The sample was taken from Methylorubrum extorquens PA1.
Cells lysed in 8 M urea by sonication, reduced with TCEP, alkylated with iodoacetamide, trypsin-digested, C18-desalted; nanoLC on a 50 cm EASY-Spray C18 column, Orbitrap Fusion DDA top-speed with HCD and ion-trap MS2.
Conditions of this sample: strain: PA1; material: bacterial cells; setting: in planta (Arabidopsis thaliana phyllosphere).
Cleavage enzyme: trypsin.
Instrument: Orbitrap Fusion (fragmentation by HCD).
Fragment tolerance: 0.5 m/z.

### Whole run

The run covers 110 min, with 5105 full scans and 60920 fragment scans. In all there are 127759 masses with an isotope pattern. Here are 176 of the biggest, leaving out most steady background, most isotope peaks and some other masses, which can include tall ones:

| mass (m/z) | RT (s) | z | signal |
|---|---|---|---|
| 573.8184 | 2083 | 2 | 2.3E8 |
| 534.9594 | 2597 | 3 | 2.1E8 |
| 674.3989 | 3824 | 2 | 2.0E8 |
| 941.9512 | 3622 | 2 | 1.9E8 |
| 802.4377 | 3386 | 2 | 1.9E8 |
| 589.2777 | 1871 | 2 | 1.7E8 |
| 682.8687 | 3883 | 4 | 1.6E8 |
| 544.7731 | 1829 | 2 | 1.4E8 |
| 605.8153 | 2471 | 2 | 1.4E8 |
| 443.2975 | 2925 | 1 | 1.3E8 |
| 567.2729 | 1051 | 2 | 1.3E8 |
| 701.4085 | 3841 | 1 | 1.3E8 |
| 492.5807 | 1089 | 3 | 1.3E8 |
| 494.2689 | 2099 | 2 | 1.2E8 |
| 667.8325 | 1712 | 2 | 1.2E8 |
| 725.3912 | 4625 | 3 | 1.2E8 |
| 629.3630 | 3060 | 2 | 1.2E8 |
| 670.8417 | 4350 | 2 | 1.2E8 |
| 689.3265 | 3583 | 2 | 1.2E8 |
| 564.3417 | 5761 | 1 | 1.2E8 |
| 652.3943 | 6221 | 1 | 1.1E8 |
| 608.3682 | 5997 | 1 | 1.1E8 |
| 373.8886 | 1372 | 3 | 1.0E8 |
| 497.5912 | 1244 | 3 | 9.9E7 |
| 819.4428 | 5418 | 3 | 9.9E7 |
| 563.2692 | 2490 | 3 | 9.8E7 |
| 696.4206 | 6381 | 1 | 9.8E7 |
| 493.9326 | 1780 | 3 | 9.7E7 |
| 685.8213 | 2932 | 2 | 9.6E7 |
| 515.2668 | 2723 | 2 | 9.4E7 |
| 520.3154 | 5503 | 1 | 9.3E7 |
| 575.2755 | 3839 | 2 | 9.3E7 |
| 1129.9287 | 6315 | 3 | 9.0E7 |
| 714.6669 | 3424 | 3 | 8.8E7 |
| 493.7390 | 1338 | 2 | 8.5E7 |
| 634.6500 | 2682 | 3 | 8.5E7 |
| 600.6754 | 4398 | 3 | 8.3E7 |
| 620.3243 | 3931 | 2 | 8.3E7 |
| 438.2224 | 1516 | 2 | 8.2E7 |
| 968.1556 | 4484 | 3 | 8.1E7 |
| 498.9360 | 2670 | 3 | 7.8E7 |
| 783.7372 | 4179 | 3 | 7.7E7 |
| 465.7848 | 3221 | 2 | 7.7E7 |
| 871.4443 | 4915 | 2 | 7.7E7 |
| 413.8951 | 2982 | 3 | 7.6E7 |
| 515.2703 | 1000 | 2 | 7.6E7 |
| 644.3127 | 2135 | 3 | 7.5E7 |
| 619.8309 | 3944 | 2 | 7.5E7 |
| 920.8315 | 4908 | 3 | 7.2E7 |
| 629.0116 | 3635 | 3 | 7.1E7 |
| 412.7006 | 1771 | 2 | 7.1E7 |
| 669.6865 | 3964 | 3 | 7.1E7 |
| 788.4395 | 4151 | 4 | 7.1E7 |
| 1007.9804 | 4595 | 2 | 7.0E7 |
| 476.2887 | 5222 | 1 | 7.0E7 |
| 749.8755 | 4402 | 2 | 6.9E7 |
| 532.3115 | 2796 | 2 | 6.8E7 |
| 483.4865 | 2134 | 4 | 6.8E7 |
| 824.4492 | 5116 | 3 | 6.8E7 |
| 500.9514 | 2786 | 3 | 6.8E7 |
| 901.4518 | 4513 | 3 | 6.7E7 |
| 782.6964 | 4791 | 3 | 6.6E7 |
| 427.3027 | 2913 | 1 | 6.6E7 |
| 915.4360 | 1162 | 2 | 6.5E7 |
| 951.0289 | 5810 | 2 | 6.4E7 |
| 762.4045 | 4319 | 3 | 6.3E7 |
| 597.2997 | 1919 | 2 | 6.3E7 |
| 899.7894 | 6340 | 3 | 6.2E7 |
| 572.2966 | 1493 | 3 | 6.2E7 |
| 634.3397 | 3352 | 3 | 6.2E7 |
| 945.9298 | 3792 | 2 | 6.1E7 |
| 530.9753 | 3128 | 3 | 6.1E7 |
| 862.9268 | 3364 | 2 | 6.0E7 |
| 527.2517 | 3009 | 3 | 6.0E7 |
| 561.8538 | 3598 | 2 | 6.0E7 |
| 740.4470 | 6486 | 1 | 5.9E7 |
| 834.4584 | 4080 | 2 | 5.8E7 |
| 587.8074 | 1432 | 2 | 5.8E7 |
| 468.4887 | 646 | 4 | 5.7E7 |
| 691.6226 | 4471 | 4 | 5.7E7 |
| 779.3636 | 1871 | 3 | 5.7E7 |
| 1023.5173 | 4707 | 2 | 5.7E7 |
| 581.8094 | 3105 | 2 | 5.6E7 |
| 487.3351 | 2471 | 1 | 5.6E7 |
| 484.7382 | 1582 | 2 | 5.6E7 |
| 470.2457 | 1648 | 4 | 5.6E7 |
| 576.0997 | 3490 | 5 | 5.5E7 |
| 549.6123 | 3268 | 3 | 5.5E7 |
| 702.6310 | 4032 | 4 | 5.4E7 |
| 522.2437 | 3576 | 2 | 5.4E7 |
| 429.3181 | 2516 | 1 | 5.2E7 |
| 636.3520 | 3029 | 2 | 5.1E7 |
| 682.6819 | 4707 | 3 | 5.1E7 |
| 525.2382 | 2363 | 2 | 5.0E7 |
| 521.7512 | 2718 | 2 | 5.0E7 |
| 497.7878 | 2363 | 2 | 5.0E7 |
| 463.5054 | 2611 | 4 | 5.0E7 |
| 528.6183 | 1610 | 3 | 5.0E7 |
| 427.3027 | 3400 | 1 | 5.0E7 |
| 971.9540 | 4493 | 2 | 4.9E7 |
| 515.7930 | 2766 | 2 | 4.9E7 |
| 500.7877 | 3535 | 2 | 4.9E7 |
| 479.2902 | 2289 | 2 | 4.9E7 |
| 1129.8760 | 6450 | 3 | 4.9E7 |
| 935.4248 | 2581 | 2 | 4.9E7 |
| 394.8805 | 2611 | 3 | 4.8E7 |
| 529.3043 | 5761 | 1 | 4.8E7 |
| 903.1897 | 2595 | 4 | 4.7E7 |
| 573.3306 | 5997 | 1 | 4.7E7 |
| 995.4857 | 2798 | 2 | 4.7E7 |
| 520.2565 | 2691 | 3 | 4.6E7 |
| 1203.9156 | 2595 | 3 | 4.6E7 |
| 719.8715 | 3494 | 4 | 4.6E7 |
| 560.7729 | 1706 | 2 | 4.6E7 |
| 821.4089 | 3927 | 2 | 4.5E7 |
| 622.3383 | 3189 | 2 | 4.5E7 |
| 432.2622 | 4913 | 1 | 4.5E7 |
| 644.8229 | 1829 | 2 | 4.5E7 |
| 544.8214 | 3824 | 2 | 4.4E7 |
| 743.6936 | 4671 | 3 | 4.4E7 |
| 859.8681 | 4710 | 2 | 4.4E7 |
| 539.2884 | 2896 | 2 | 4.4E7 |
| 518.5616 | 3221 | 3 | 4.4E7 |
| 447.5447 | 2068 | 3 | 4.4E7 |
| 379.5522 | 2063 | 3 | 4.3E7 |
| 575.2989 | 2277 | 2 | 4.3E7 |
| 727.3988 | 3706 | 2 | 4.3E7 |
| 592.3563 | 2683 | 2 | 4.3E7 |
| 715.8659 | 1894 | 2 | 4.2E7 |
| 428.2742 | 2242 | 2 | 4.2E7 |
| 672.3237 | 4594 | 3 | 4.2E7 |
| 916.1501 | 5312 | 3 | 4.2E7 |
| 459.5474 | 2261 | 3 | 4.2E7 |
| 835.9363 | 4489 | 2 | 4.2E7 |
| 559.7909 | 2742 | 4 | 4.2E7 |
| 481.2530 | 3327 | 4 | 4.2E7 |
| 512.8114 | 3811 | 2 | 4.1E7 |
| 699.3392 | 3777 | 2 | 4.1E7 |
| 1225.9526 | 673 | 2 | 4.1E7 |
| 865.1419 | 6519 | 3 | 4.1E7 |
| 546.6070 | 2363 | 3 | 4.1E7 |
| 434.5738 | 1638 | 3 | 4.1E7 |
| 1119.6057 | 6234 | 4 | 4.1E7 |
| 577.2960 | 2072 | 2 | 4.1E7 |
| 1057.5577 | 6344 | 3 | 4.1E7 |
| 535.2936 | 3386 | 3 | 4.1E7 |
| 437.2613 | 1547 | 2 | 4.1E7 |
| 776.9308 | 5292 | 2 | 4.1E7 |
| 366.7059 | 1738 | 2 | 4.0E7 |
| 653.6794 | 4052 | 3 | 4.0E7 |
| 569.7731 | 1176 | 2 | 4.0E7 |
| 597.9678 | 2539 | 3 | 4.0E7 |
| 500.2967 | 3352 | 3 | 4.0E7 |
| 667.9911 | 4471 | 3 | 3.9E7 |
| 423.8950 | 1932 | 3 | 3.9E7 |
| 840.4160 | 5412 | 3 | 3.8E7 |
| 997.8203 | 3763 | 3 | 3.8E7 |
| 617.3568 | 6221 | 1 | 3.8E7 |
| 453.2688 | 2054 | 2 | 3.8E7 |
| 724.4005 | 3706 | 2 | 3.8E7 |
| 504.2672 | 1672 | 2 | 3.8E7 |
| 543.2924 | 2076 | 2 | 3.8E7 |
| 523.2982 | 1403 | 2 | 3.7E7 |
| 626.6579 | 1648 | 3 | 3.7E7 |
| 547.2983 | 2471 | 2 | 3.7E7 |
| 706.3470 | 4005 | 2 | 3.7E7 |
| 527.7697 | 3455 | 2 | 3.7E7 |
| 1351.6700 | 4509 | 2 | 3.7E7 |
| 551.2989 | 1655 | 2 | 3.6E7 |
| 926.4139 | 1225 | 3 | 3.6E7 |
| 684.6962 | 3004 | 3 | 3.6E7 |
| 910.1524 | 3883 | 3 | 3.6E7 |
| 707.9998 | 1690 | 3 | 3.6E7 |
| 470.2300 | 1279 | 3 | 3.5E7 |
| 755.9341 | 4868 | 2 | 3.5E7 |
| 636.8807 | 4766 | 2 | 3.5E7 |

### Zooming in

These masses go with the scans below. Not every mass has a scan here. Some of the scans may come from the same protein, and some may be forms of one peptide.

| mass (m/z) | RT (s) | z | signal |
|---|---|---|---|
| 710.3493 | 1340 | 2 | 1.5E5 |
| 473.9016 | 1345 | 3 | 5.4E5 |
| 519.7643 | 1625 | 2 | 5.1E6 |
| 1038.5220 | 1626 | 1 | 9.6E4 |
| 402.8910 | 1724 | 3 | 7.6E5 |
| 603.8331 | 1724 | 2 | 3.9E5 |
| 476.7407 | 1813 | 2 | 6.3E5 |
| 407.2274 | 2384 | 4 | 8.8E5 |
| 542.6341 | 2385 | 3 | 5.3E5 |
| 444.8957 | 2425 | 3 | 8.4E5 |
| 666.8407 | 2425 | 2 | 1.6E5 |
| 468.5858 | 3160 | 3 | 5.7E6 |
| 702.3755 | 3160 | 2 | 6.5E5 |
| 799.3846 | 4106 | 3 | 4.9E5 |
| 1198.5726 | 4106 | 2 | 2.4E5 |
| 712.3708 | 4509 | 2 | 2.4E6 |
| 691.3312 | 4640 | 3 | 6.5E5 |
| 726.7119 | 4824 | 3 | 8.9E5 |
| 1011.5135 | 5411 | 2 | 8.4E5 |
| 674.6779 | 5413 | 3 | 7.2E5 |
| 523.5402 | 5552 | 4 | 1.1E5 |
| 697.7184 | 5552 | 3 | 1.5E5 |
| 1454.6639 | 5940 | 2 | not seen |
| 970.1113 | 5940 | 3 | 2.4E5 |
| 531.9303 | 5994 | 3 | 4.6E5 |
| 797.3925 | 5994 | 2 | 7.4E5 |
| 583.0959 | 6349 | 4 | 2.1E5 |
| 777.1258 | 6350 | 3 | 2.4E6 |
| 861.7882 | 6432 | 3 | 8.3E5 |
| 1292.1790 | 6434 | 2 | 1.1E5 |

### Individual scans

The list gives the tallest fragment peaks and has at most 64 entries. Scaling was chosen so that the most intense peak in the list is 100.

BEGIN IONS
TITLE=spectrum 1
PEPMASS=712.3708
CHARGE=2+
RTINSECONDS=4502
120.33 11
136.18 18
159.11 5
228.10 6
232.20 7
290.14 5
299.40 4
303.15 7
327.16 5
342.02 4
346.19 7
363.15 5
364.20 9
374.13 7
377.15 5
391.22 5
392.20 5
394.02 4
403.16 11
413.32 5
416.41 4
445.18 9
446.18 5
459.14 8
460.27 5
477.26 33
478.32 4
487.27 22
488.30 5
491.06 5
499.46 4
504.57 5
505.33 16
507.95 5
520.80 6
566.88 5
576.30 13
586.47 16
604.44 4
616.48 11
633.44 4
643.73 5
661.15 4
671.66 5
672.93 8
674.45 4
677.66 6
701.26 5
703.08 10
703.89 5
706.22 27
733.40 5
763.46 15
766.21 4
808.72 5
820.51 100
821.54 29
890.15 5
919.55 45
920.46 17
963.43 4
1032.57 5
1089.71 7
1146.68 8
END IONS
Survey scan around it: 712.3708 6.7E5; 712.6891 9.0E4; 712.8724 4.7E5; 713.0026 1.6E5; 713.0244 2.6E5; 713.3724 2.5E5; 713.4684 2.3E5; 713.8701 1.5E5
Fragment ions:
Y immonium 136.18
y2 232.20
y3 303.15
a5 364.20
b5 392.20
a6 477.26
b6-H2O or y5 487.27
b6 505.33
a7 576.30
b7-H2O 586.47
b7 604.44
y6 616.48
y7 763.46
y8 820.51
y8 isotope 821.54
y9 919.55
y9 isotope 920.46
y11 1089.71
y12 1146.68
Sequences that fit:
1. GGYGGLVGFELAAGR, probability 0.99
Source protein: O-acetylhomoserine/O-acetylserine sulfhydrylase (Mchl_3654, B7KWB7, Methylorubrum extorquens)

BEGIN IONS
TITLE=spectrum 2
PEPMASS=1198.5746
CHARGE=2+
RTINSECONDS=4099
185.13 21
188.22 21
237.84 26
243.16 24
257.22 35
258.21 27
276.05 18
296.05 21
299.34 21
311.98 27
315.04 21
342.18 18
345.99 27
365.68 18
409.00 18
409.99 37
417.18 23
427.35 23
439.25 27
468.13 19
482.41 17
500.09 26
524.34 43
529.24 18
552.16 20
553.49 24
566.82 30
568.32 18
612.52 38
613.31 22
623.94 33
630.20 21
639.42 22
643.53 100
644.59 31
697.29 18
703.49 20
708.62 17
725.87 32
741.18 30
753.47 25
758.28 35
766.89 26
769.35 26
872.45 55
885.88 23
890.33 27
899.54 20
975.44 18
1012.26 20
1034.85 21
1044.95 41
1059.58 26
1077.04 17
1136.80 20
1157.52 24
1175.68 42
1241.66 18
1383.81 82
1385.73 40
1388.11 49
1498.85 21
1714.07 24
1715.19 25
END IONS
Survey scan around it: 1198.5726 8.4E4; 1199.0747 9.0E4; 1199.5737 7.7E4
Fragment ions:
b2 185.13
y2-H2O 257.22
b3-H2O 296.05
y4 417.18
b4 427.35
b5-NH3 524.34
b6 612.52
y6 643.53
y6 isotope 644.59
b8-NH3 753.47
y7 758.28
y8 872.45
b9 899.54
y12 1383.81
y15 1714.07
y15 isotope 1715.19
Sequences that fit:
1. LAELNAASENPDLWNDPEAAQK, probability 0.99
Source protein: Peptide chain release factor 2 (prfB, A0AAX3W9U9, Methylorubrum extorquens)

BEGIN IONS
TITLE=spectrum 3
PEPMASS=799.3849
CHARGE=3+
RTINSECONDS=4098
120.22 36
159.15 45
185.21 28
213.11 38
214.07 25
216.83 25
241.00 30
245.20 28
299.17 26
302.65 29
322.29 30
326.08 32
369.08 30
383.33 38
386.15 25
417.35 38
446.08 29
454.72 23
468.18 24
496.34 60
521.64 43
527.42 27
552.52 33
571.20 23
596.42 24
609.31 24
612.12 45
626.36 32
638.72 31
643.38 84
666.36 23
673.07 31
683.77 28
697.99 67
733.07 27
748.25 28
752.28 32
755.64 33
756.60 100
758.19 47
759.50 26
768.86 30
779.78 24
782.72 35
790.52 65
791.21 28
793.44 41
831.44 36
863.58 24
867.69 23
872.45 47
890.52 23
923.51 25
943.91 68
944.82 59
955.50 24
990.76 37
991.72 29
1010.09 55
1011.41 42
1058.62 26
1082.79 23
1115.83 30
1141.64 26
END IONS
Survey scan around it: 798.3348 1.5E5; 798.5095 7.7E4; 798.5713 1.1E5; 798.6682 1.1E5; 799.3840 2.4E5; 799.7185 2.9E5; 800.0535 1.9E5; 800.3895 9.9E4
Same neutral mass as scan 2, in a different charge state and at about the same time. The peaks in common include that scan's b2, y4, y6, y7 and y8.
Fragment ions:
W immonium 159.15
b2 185.21
y6²⁺ 322.29
y4 417.35
y6 643.38
b7-NH3 666.36
y7 758.19
precursor-H2O³⁺ 793.44
y8 872.45
b18²⁺ 990.76
y9 1058.62
Sequences that fit:
1. LAELNAASENPDLWNDPEAAQK, probability 0.90
Source protein: Peptide chain release factor 2 (prfB, A0AAX3W9U9, Methylorubrum extorquens)

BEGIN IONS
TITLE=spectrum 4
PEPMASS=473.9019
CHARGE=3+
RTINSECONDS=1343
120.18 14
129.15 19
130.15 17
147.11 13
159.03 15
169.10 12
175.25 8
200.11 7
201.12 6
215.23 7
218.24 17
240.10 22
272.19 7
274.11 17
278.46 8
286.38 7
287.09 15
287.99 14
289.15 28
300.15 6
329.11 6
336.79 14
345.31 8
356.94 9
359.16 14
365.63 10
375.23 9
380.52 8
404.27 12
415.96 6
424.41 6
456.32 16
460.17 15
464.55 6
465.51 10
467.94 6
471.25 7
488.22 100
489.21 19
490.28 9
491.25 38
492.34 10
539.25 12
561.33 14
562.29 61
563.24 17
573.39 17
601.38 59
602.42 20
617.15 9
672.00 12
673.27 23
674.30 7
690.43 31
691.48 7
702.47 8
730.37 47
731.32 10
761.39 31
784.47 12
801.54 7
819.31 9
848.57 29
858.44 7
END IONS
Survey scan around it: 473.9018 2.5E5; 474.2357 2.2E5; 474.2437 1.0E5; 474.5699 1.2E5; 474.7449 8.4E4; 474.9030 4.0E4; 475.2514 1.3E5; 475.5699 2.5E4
Fragment ions:
y1-H2O 129.15
y1 147.11
y2-H2O 200.11
y2 218.24
y3-NH3 272.19
y3 289.15
b3 359.16
b6²⁺ 365.63
y4 404.27
b8-H2O²⁺ 456.32
b8²⁺ 465.51
precursor-H2O³⁺ 467.94
b4-NH3 471.25
b4 488.22
b4 isotope 489.21
y5 491.25
y5 isotope 492.34
y6 562.29
y6 isotope 563.24
b5 601.38
b5 isotope 602.42
y7 690.43
y7 isotope 691.48
b6 730.37
b6 isotope 731.32
y8 819.31
b7 858.44
Sequences that fit:
1. MRAEIEQASDAAK, probability 0.99
Source protein: Peptide chain release factor 2 (prfB, A0AAX3W9U9, Methylorubrum extorquens)

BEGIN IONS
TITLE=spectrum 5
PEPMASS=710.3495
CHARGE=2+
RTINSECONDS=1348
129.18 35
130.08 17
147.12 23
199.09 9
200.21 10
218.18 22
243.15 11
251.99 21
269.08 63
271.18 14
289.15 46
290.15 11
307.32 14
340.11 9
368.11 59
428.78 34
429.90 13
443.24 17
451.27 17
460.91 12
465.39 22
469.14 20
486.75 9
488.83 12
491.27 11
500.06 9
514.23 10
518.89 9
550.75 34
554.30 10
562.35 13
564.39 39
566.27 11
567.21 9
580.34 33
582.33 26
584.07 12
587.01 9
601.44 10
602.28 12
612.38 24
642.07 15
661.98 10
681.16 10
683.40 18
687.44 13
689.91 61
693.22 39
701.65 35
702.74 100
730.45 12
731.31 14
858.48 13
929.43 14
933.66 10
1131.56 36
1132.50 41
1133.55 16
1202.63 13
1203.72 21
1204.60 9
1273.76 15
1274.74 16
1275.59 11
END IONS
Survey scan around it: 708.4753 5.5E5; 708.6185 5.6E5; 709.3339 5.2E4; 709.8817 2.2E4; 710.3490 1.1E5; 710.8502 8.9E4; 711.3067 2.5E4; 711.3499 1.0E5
The same neutral mass as scan 4, at another charge and at about the same time. Recurring here: scan 4's b6, b7, b8²⁺, y1, y2, y3, y5 and y6.
Fragment ions:
y1-H2O 129.18
y1 147.12
y2-H2O 200.21
y2 218.18
y3-H2O or b2-NH3 271.18
y3 289.15
b8²⁺ 465.39
y5 491.27
y6 562.35
b5 601.44
precursor-H2O²⁺ 701.65
b6 730.45
b7 858.48
b8 929.43
b10 1131.56
y11 1132.50
y11 isotope 1133.55
b11 1202.63
Sequences that fit:
1. MRAEIEQASDAAK, probability 0.99
Source protein: Peptide chain release factor 2 (prfB, A0AAX3W9U9, Methylorubrum extorquens)

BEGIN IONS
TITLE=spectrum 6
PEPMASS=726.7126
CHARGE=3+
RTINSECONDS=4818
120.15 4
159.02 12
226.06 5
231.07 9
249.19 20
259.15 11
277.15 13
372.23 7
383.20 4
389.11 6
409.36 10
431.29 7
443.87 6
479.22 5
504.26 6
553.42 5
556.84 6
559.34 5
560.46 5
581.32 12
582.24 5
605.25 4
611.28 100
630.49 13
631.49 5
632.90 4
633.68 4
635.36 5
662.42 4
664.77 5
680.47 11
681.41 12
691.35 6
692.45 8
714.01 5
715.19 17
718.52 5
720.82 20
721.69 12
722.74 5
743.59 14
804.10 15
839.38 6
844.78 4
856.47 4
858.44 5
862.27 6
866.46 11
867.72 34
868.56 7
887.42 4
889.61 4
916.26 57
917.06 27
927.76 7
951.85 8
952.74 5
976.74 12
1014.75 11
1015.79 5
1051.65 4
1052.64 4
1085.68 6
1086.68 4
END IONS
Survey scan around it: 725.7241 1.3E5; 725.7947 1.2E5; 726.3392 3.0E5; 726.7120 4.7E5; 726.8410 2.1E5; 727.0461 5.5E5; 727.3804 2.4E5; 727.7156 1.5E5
Fragment ions:
F immonium 120.15
a2 249.19
b2-H2O 259.15
b2 277.15
y3 431.29
y4 559.34
y17³⁺ 611.28
y5 630.49
y5 isotope 631.49
y12²⁺ 664.77
precursor-H2O³⁺ 720.82
y6 743.59
y16²⁺ 867.72
y17²⁺ 916.26
y8 927.76
y18²⁺ 951.85
y9 1014.75
y9 isotope 1015.79
y10 1085.68
y10 isotope 1086.68
Sequences that fit:
1. EFAPGAYDELASAIIAQQKR, probability 0.99
Source protein: Short-chain dehydrogenase (BK022_05570, A0A1S1PBR2, Methylorubrum extorquens)

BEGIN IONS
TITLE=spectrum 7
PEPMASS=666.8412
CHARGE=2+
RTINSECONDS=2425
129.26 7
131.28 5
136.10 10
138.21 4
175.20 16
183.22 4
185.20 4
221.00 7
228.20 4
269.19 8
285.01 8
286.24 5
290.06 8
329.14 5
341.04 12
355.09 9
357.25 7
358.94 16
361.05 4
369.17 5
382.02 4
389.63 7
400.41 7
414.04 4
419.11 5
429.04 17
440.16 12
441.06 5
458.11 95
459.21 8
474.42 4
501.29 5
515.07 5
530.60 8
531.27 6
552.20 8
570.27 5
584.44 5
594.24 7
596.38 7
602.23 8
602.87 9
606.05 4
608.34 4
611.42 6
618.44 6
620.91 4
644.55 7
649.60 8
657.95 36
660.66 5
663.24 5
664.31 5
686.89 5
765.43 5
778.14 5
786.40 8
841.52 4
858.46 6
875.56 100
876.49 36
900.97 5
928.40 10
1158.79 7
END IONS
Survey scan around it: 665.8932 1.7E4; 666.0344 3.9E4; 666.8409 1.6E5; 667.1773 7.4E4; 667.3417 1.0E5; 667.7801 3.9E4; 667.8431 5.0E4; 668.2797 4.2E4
Fragment ions:
Y immonium 136.10
y1 175.20
b2-NH3 269.19
y5²⁺ 341.04
b4-H2O 440.16
b4 458.11
b4 isotope 459.21
precursor-H2O²⁺ 657.95
y5-NH3 664.31
b7 765.43
y7-NH3 858.46
y7 875.56
y7 isotope 876.49
b8 928.40
Sequences that fit:
1. ERGDPPIYVMR, probability 0.99
Source protein: Short-chain dehydrogenase (BK022_05570, A0A1S1PBR2, Methylorubrum extorquens)

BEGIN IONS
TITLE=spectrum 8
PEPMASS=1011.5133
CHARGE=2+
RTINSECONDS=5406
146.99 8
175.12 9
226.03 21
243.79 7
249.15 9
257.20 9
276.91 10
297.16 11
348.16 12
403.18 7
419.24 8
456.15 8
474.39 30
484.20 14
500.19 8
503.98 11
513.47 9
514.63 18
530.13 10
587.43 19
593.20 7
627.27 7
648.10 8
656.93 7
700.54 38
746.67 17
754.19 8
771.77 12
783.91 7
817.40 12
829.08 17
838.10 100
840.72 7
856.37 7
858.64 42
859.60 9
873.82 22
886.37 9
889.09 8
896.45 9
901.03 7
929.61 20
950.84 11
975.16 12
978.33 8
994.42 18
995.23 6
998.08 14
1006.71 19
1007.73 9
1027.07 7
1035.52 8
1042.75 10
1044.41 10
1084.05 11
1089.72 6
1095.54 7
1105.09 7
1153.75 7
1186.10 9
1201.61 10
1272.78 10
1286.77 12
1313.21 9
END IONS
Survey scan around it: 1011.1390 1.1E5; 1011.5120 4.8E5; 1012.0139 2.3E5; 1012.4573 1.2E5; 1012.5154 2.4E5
Relative to scan 6, this peptide measures about 156.10 Da lighter. Moved by the same mass: that scan's y4 to 403.18 (y3 here), y5 to 474.39 (y4 here), y6 to 587.43 (y5 here), y9 to 858.64 (y8 here), y10 to 929.61 (y9 here).
Fragment ions:
a2 249.15
y2-H2O 257.20
b3 348.16
y3 403.18
y4 474.39
y5 587.43
y6 700.54
y16²⁺ 838.10
y8 858.64
y8 isotope 859.60
y17²⁺ 873.82
y9 929.61
y10 1042.75
y11-H2O 1153.75
y12 1286.77
Sequences that fit:
1. EFAPGAYDELASAIIAQQK, probability 0.99
Source protein: Short-chain dehydrogenase (BK022_05570, A0A1S1PBR2, Methylorubrum extorquens)

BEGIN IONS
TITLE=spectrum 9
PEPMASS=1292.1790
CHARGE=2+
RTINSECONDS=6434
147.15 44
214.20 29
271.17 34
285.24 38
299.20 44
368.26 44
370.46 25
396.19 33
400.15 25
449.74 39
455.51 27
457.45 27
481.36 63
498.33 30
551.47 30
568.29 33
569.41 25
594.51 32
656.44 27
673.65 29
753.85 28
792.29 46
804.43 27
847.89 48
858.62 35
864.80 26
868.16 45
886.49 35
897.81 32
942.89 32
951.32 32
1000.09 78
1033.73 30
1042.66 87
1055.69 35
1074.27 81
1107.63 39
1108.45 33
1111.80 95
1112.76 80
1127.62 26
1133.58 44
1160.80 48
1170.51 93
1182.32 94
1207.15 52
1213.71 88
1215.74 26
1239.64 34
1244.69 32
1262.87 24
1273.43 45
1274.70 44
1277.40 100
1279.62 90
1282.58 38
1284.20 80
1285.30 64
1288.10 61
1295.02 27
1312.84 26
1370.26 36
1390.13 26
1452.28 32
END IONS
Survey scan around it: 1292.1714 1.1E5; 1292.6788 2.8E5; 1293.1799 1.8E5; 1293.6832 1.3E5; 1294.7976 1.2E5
Fragment ions:
y1 147.15
b4 299.20
a5 370.46
y16²⁺ 858.62
y10 1111.80
y10 isotope 1112.76
y12-NH3 1312.84
Sequences that fit:
1. GGAIVNVGSIASDLAFPFQGLYATSK, probability 0.60
Source protein: Short-chain dehydrogenase (BK022_05570, A0A1S1PBR2, Methylorubrum extorquens), if the peptide is right

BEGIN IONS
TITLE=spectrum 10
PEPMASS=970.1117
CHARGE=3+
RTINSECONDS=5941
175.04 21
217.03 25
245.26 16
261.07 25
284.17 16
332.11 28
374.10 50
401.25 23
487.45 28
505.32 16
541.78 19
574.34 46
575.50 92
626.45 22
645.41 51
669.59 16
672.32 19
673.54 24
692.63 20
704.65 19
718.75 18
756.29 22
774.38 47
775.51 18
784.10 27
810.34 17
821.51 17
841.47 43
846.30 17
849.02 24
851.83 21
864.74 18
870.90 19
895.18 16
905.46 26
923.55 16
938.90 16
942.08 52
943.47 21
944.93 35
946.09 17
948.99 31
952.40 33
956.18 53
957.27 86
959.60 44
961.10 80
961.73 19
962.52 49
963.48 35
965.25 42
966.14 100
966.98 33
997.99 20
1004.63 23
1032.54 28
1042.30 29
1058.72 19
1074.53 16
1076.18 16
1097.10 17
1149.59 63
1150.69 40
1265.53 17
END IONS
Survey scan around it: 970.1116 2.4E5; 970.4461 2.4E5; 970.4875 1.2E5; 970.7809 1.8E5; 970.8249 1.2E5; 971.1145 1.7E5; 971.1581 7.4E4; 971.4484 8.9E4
Fragment ions:
y1 175.04
y3 374.10
y4 487.45
y5 574.34
y10²⁺ 575.50
y6 645.41
y7 774.38
y8 905.46
y17²⁺ 938.90
b10 1032.54
y10 1149.59
y10 isotope 1150.69
Sequences that fit:
1. TGTQSTDPDEVLDGDLDPFMEASLAQR, probability 0.90
Source protein: Peptide chain release factor 2 (prfB, A0AAX3W9U9, Methylorubrum extorquens)

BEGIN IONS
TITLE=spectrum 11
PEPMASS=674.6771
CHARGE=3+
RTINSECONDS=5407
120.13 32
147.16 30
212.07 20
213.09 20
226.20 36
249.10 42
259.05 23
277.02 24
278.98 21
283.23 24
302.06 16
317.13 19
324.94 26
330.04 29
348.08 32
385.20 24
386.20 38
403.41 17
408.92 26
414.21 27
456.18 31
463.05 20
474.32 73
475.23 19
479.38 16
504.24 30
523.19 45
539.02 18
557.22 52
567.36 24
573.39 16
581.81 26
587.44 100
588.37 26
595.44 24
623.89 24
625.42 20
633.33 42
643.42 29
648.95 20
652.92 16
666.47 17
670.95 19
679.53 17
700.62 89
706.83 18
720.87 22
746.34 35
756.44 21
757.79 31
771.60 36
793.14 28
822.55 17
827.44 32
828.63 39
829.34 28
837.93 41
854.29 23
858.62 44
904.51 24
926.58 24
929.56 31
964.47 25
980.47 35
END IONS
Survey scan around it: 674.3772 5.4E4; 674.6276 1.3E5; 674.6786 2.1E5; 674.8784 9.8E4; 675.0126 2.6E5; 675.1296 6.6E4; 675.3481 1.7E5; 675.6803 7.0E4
The same neutral mass as scan 8, in a different charge state and at about the same time. The peaks in common include that scan's b3, y3, y4, y5, y6, y8, y9 and y16²⁺.
Fragment ions:
F immonium 120.13
y1 147.16
a2 249.10
b3 348.08
y3 403.41
y4 474.32
y4 isotope 475.23
b6 573.39
y5 587.44
y5 isotope 588.37
b13-H2O²⁺ 652.92
y6 700.62
y7 771.60
y16²⁺ 837.93
y8 858.62
y9 929.56
b9 980.47
Sequences that fit:
1. EFAPGAYDELASAIIAQQK, probability 0.99
Source protein: Short-chain dehydrogenase (BK022_05570, A0A1S1PBR2, Methylorubrum extorquens)

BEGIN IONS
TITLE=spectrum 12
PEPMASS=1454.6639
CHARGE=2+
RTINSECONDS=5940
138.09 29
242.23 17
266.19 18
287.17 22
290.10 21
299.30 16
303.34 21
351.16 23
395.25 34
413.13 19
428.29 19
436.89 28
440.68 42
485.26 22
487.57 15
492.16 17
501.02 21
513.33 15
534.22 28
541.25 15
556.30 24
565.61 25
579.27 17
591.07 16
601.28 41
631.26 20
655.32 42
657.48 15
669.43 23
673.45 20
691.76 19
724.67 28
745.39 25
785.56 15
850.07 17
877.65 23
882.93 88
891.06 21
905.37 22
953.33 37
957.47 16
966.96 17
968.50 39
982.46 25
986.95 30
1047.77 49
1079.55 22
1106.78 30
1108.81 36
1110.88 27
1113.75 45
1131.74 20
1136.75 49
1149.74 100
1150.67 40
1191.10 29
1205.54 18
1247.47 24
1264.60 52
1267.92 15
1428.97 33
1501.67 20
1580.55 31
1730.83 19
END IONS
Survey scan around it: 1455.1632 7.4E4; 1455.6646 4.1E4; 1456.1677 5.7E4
Fragment ions:
b3-H2O 242.23
y2 303.34
y5-H2O 556.30
b7-H2O 673.45
y8 905.37
y10 1149.74
y10 isotope 1150.67
y11 1264.60
Sequences that fit:
1. TGTQSTDPDEVLDGDLDPFMEASLAQR, probability 0.90
Source protein: Peptide chain release factor 2 (prfB, A0AAX3W9U9, Methylorubrum extorquens)

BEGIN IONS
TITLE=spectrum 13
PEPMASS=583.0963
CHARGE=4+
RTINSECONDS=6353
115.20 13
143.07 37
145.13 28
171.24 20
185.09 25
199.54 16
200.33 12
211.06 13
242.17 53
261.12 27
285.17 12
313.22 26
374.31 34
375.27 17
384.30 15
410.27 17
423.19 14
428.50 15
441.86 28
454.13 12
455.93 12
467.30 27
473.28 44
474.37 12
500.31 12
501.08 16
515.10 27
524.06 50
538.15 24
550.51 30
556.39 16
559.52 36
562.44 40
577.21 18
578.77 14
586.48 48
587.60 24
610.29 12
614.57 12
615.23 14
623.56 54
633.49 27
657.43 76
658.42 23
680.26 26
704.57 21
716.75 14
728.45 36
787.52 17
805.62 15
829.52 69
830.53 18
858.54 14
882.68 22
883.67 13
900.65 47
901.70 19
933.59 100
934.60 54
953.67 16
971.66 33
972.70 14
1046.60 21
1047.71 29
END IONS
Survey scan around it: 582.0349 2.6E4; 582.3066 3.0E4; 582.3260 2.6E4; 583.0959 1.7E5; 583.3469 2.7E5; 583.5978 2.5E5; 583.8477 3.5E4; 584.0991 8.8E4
Fragment ions:
a2 145.13
y3 261.12
y4 374.31
b4 423.19
b10²⁺ 467.30
y5 473.28
y5 isotope 474.37
b11²⁺ 524.06
b12²⁺ 559.52
precursor-H2O⁴⁺ 578.77
y6 586.48
y6 isotope 587.60
b14-H2O²⁺ 614.57
b14²⁺ 623.56
b6 633.49
y7 657.43
y7 isotope 658.42
b15²⁺ 680.26
b7 704.57
y8 728.45
b8-H2O 787.52
b8 805.62
y9 829.52
y9 isotope 830.53
b9-H2O 858.54
y10-H2O 882.68
y10-H2O isotope 883.67
y10 900.65
y10 isotope 901.70
b10 933.59
b10 isotope 934.60
y11-H2O 953.67
y11 971.66
y11 isotope 972.70
b11 1046.60
Sequences that fit:
1. ATLHPLATAGLAAGLAATAALVLGGK, probability 0.99
Source protein: Short-chain dehydrogenase (BK022_05570, A0A1S1PBR2, Methylorubrum extorquens)

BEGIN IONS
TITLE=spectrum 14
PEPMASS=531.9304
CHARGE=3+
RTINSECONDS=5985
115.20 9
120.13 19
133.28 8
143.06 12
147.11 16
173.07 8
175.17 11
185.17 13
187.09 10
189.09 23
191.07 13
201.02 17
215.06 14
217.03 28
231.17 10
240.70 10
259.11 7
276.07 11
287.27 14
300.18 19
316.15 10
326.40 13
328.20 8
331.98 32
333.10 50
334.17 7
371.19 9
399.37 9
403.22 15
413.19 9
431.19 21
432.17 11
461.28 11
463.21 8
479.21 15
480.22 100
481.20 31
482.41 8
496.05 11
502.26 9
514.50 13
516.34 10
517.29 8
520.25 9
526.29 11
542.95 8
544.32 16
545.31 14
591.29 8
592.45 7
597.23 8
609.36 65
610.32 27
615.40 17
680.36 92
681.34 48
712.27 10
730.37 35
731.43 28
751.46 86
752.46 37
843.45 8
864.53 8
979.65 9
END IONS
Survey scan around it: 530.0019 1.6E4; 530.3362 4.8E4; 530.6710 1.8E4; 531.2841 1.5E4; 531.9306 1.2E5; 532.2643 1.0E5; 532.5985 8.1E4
Fragment ions:
F immonium 120.13
y1 175.17
a2 189.09
b2 217.03
y4²⁺ 240.70
y2-NH3 259.11
y2 276.07
y3-NH3 316.15
b3 331.98
y3 333.10
a4 403.22
b4-H2O or b8-H2O²⁺ 413.19
b4 431.19
y4-NH3 463.21
y4 480.22
y4 isotope 481.20
b5 544.32
y5-H2O 591.29
b6-H2O 597.23
y5 609.36
y5 isotope 610.32
b6 615.40
y6 680.36
y6 isotope 681.34
b7 730.37
y7 751.46
y7 isotope 752.46
b8 843.45
y8 864.53
y9 979.65
Sequences that fit:
1. SEDVLADIAAEFGTR, probability 0.99
Source protein: Short-chain dehydrogenase (BK022_05570, A0A1S1PBR2, Methylorubrum extorquens)

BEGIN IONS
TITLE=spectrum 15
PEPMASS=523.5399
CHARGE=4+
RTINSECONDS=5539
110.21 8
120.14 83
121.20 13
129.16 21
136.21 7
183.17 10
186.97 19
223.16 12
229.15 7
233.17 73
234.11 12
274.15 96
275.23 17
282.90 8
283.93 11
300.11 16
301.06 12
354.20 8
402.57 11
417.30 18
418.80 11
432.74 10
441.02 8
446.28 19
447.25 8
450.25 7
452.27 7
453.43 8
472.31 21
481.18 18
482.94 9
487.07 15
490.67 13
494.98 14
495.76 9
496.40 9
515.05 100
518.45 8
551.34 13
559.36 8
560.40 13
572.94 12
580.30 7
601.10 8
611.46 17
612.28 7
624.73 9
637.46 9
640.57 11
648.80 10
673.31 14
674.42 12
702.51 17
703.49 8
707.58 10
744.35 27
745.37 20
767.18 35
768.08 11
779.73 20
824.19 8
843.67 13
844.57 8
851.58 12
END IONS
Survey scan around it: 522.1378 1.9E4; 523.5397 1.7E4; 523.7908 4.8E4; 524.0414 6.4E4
Fragment ions:
F immonium 120.14
Y immonium 136.21
a2 233.17
y2 274.15
y4 446.28
y9²⁺ 490.67
y5 559.36
b10²⁺ 624.73
y6 673.31
y12²⁺ 702.51
y7 744.35
b13²⁺ 767.18
Sequences that fit:
1. FIDALKLFYHVANIGDVR, probability 0.99
Source protein: O-acetylhomoserine/O-acetylserine sulfhydrylase (Mchl_3654, B7KWB7, Methylorubrum extorquens)

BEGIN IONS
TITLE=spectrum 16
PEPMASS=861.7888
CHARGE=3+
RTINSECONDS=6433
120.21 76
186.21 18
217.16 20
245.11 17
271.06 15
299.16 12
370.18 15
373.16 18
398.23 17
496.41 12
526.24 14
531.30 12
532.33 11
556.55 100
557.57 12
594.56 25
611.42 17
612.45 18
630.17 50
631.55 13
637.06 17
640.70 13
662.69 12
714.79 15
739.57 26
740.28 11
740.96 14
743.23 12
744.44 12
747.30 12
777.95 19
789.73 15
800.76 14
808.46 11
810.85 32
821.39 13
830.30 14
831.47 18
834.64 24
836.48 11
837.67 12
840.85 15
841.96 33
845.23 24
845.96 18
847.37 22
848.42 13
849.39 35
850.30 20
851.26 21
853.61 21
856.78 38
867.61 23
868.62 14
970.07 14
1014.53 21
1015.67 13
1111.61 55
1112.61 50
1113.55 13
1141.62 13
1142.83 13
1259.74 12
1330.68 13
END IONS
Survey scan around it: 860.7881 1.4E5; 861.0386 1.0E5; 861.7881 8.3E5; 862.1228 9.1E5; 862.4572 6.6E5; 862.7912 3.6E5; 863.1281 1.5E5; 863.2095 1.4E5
Fragment ions:
F immonium 120.21
b3 186.21
y2-NH3 217.16
b4 299.16
b5 398.23
y10²⁺ 556.55
b7 611.42
y11²⁺ 630.17
y7 739.57
y8 867.61
y9 1014.53
y9 isotope 1015.67
y10 1111.61
b13 1141.62
Sequences that fit:
1. GGAIVNVGSIASDLAFPFQGLYATSK, probability 0.90
Source protein: Short-chain dehydrogenase (BK022_05570, A0A1S1PBR2, Methylorubrum extorquens)

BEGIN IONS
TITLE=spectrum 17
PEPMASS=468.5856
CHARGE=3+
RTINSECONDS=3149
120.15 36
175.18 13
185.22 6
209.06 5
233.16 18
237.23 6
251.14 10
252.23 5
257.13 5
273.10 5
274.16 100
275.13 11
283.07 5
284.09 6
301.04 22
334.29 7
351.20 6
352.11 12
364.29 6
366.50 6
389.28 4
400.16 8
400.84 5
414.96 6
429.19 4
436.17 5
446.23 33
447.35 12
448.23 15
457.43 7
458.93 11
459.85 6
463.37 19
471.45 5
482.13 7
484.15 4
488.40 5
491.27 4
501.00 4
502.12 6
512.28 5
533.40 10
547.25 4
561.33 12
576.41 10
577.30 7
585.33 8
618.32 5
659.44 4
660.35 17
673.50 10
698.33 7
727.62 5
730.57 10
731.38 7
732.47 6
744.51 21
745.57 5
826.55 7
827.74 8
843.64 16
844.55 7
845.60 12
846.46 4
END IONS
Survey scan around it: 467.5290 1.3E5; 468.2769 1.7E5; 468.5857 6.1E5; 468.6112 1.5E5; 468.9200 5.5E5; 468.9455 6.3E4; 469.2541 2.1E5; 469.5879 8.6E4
Against scan 15, this peptide measures about 687.40 Da lighter. The peaks in common include that scan's y2, y4, y6 and y7.
Fragment ions:
F immonium 120.15
y1 175.18
a2 233.16
y2 274.16
b6²⁺ 366.50
y3 389.28
y4 446.23
y4 isotope 447.35
a4 533.40
b4 561.33
b5 660.35
y6 673.50
y7 744.51
y7 isotope 745.57
y8 843.64
y8 isotope 844.55
b7 845.60
b7 isotope 846.46
Sequences that fit:
1. LFYHVANIGDVR, probability 0.99
Source protein: O-acetylhomoserine/O-acetylserine sulfhydrylase (Mchl_3654, B7KWB7, Methylorubrum extorquens)

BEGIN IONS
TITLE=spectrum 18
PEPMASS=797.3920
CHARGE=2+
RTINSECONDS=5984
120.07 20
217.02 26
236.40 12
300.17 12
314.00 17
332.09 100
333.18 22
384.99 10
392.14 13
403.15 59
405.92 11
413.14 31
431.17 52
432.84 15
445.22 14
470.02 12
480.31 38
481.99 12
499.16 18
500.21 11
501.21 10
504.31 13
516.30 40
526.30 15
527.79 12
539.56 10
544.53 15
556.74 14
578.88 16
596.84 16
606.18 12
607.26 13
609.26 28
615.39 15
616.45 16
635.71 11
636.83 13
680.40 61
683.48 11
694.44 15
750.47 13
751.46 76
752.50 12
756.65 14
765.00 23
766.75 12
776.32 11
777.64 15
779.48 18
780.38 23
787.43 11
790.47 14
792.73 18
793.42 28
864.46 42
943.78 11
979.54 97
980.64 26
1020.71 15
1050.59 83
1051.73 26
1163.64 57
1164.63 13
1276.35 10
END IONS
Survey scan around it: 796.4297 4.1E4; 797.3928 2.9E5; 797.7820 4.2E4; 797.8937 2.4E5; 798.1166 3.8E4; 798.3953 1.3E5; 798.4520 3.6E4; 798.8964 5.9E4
Same neutral mass as scan 14, in a different charge state and at about the same time. The peaks in common include scan 14's b6, y3, y4, y5, y6, y7, y8 and y9.
Fragment ions:
F immonium 120.07
b2 217.02
b3 332.09
y3 333.18
a4 403.15
b4-H2O 413.14
b4 431.17
y8²⁺ 432.84
y4 480.31
a5 516.30
b5-H2O 526.30
y5 609.26
b6 615.39
y6 680.40
y7 751.46
y7 isotope 752.50
y8 864.46
y9 979.54
y9 isotope 980.64
y10 1050.59
y10 isotope 1051.73
y11 1163.64
y11 isotope 1164.63
Sequences that fit:
1. SEDVLADIAAEFGTR, probability 0.99
Source protein: Short-chain dehydrogenase (BK022_05570, A0A1S1PBR2, Methylorubrum extorquens)

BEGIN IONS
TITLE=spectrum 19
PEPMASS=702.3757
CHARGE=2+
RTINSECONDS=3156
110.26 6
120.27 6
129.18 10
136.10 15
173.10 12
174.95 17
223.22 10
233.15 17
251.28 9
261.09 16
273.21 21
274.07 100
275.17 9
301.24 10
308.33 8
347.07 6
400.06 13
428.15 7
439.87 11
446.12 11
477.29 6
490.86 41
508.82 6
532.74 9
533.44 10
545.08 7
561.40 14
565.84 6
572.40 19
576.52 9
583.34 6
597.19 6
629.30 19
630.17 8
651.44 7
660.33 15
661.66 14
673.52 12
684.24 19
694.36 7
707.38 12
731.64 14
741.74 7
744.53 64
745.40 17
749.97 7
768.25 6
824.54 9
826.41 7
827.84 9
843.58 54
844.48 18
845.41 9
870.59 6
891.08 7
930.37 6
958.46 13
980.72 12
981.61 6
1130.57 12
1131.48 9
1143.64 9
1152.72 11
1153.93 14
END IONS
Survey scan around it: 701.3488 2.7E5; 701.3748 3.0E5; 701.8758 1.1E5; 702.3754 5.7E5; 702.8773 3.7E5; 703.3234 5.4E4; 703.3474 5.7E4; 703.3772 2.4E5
Same neutral mass as scan 17, in a different charge state and at about the same time. The peaks in common include scan 17's b4, b5, y1, y2, y4, y6, y7 and y8.
Fragment ions:
H immonium 110.26
F immonium 120.27
Y immonium 136.10
y1 174.95
a2 233.15
b2 261.09
y2 274.07
y4-H2O 428.15
y4 446.12
y9²⁺ 490.86
a4 533.44
b4 561.40
b10²⁺ 565.84
y10²⁺ 572.40
b5 660.33
y6 673.52
b6 731.64
y7 744.53
y7 isotope 745.40
y8-NH3 826.41
y8 843.58
y8 isotope 844.48
b8 958.46
y9 980.72
y9 isotope 981.61
b10 1130.57
b10 isotope 1131.48
y10 1143.64
Sequences that fit:
1. LFYHVANIGDVR, probability 0.99
Source protein: O-acetylhomoserine/O-acetylserine sulfhydrylase (Mchl_3654, B7KWB7, Methylorubrum extorquens)

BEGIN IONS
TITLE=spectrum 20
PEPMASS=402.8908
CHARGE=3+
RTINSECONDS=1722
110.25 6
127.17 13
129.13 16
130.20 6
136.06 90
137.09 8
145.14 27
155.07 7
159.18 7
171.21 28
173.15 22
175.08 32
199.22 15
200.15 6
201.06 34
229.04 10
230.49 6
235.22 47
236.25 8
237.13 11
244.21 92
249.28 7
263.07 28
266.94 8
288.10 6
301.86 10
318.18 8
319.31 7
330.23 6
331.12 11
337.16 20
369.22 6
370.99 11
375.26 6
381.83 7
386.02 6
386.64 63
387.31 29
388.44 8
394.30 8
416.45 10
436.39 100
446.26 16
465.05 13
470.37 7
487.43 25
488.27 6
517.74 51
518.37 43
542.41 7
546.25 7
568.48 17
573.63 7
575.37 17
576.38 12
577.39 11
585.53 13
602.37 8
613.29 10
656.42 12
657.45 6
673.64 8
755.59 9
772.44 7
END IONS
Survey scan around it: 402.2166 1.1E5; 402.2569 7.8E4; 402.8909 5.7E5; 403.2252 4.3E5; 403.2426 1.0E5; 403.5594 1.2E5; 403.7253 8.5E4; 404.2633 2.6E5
Fragment ions:
Y immonium 136.06
a2 145.14
b2-H2O 155.07
b2 173.15
y1 175.08
y4²⁺ 244.21
y5²⁺ 301.86
b3-H2O 318.18
y2 331.12
y6²⁺ 337.16
y7²⁺ 386.64
y8²⁺ 436.39
y4-NH3 470.37
y4 487.43
y4 isotope 488.27
y9²⁺ 517.74
y10²⁺ 568.48
y5 602.37
y7 772.44
Sequences that fit:
1. ATYVVADVGRR, probability 0.99
Source protein: Short-chain dehydrogenase (BK022_05570, A0A1S1PBR2, Methylorubrum extorquens)

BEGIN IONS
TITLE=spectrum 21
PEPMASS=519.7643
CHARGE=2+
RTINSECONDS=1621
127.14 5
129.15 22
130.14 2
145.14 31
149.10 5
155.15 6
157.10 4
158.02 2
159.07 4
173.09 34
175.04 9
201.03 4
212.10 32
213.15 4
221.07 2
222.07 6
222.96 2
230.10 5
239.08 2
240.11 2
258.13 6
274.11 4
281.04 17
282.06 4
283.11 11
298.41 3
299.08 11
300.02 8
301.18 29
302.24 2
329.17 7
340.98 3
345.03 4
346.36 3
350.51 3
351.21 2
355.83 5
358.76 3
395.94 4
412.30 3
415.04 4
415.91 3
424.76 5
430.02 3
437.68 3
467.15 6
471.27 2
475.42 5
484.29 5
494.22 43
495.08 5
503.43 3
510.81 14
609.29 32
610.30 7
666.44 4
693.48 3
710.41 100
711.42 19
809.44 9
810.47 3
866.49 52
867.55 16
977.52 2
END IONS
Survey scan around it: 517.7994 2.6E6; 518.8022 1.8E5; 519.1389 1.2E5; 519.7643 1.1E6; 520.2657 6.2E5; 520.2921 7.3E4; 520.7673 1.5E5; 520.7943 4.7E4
Fragment ions:
a2 145.14
b2-H2O 155.15
y1-H2O 157.10
b2 173.09
y1 175.04
b3-H2O 212.10
b3 230.10
y2 274.11
a4 301.18
b4 329.17
b5-H2O 412.30
y9²⁺ 484.29
y4 494.22
y4 isotope 495.08
precursor-H2O²⁺ 510.81
y5 609.29
y5 isotope 610.30
y6 710.41
y6 isotope 711.42
y7 809.44
y7 isotope 810.47
y8 866.49
y8 isotope 867.55
Sequences that fit:
1. ATGVTDGYVR, probability 0.99
Source protein: O-acetylhomoserine/O-acetylserine sulfhydrylase (Mchl_3654, B7KWB7, Methylorubrum extorquens)

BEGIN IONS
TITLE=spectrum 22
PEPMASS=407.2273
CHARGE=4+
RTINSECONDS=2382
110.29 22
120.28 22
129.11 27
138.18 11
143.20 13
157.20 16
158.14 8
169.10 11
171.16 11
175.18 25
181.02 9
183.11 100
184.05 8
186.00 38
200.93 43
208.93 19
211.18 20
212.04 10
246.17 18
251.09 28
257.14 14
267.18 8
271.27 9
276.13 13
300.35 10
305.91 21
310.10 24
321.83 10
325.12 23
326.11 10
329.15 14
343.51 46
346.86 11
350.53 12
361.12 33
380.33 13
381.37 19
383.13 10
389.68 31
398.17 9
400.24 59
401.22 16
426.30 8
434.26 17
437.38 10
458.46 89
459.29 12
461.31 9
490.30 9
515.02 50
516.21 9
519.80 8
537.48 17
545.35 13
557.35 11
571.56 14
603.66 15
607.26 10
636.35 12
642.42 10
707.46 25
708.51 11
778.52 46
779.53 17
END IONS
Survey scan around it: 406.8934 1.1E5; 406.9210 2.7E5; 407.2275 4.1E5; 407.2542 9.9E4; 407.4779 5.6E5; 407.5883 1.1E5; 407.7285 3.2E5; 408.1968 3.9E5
Fragment ions:
y1-H2O 157.20
y1 175.18
y3²⁺ 200.93
b2-H2O 211.18
y7²⁺ 389.68
y3 400.24
y3 isotope 401.22
y8²⁺ 458.46
y9²⁺ 515.02
b11²⁺ 545.35
y10²⁺ 571.56
y5 636.35
y6 707.46
y6 isotope 708.51
y7 778.52
y7 isotope 779.53
Sequences that fit:
1. EVANAILHAAVHPQR, probability 0.99
Source protein: Short-chain dehydrogenase (BK022_05570, A0A1S1PBR2, Methylorubrum extorquens)

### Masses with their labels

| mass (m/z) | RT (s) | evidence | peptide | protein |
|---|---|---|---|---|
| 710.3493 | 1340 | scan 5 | MRAEIEQASDAAK | prfB |
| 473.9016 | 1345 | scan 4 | MRAEIEQASDAAK | prfB |
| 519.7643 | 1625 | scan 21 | ATGVTDGYVR | O-acetylhomoserine/O-acetylserine sulfhydrylase (B7KWB7) |
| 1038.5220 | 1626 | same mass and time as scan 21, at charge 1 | ATGVTDGYVR | O-acetylhomoserine/O-acetylserine sulfhydrylase (B7KWB7) |
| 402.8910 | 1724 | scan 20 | ATYVVADVGRR | Short-chain dehydrogenase (A0A1S1PBR2) |
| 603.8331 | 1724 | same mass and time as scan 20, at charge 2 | ATYVVADVGRR | Short-chain dehydrogenase (A0A1S1PBR2) |
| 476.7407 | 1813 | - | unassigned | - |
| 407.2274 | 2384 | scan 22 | EVANAILHAAVHPQR | Short-chain dehydrogenase (A0A1S1PBR2) |
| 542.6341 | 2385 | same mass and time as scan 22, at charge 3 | EVANAILHAAVHPQR | Short-chain dehydrogenase (A0A1S1PBR2) |
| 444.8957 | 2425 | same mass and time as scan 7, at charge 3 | ERGDPPIYVMR | Short-chain dehydrogenase (A0A1S1PBR2) |
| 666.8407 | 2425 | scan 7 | ERGDPPIYVMR | Short-chain dehydrogenase (A0A1S1PBR2) |
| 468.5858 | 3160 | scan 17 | LFYHVANIGDVR | O-acetylhomoserine/O-acetylserine sulfhydrylase (B7KWB7) |
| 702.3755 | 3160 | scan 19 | LFYHVANIGDVR | O-acetylhomoserine/O-acetylserine sulfhydrylase (B7KWB7) |
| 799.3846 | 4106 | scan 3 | LAELNAASENPDLWNDPEAAQK | prfB |
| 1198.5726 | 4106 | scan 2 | LAELNAASENPDLWNDPEAAQK | prfB |
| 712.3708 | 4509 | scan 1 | GGYGGLVGFELAAGR | O-acetylhomoserine/O-acetylserine sulfhydrylase (B7KWB7) |
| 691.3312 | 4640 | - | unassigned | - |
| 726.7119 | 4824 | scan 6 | EFAPGAYDELASAIIAQQKR | Short-chain dehydrogenase (A0A1S1PBR2) |
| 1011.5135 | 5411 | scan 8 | EFAPGAYDELASAIIAQQK | Short-chain dehydrogenase (A0A1S1PBR2) |
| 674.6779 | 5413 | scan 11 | EFAPGAYDELASAIIAQQK | Short-chain dehydrogenase (A0A1S1PBR2) |
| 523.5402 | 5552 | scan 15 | FIDALKLFYHVANIGDVR | O-acetylhomoserine/O-acetylserine sulfhydrylase (B7KWB7) |
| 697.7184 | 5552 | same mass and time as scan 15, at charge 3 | FIDALKLFYHVANIGDVR | O-acetylhomoserine/O-acetylserine sulfhydrylase (B7KWB7) |
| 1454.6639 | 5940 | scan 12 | TGTQSTDPDEVLDGDLDPFMEASLAQR | prfB |
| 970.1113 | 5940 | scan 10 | TGTQSTDPDEVLDGDLDPFMEASLAQR | prfB |
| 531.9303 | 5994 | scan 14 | SEDVLADIAAEFGTR | Short-chain dehydrogenase (A0A1S1PBR2) |
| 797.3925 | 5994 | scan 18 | SEDVLADIAAEFGTR | Short-chain dehydrogenase (A0A1S1PBR2) |
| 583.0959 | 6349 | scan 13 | ATLHPLATAGLAAGLAATAALVLGGK | Short-chain dehydrogenase (A0A1S1PBR2) |
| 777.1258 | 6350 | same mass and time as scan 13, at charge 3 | ATLHPLATAGLAAGLAATAALVLGGK | Short-chain dehydrogenase (A0A1S1PBR2) |
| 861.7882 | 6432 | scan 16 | GGAIVNVGSIASDLAFPFQGLYATSK | Short-chain dehydrogenase (A0A1S1PBR2) |
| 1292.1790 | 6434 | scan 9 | GGAIVNVGSIASDLAFPFQGLYATSK (uncertain) | Short-chain dehydrogenase (A0A1S1PBR2), if the peptide is right |

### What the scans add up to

- Scans 1, 15, 17, 19 and 21: 4 peptides of O-acetylhomoserine/O-acetylserine sulfhydrylase (Mchl_3654, B7KWB7, Methylorubrum extorquens). These scans cover residues 344-358, 364-381 and 402-411 of its 440 residues.
- Scans 2, 3, 4, 5, 10 and 12: 3 peptides of Peptide chain release factor 2 (prfB, A0AAX3W9U9, Methylorubrum extorquens). These scans cover residues 1-13, 32-53 and 337-363 of its 375 residues.
- Scans 6, 7, 8, 11, 13, 14, 16, 18, 20 and 22: 8 peptides of Short-chain dehydrogenase (BK022_05570, A0A1S1PBR2, Methylorubrum extorquens). These scans cover residues 41-66, 132-157, 215-229, 245-264, 284-294 and 301-326 of its 332 residues. Scan 9 may belong here too.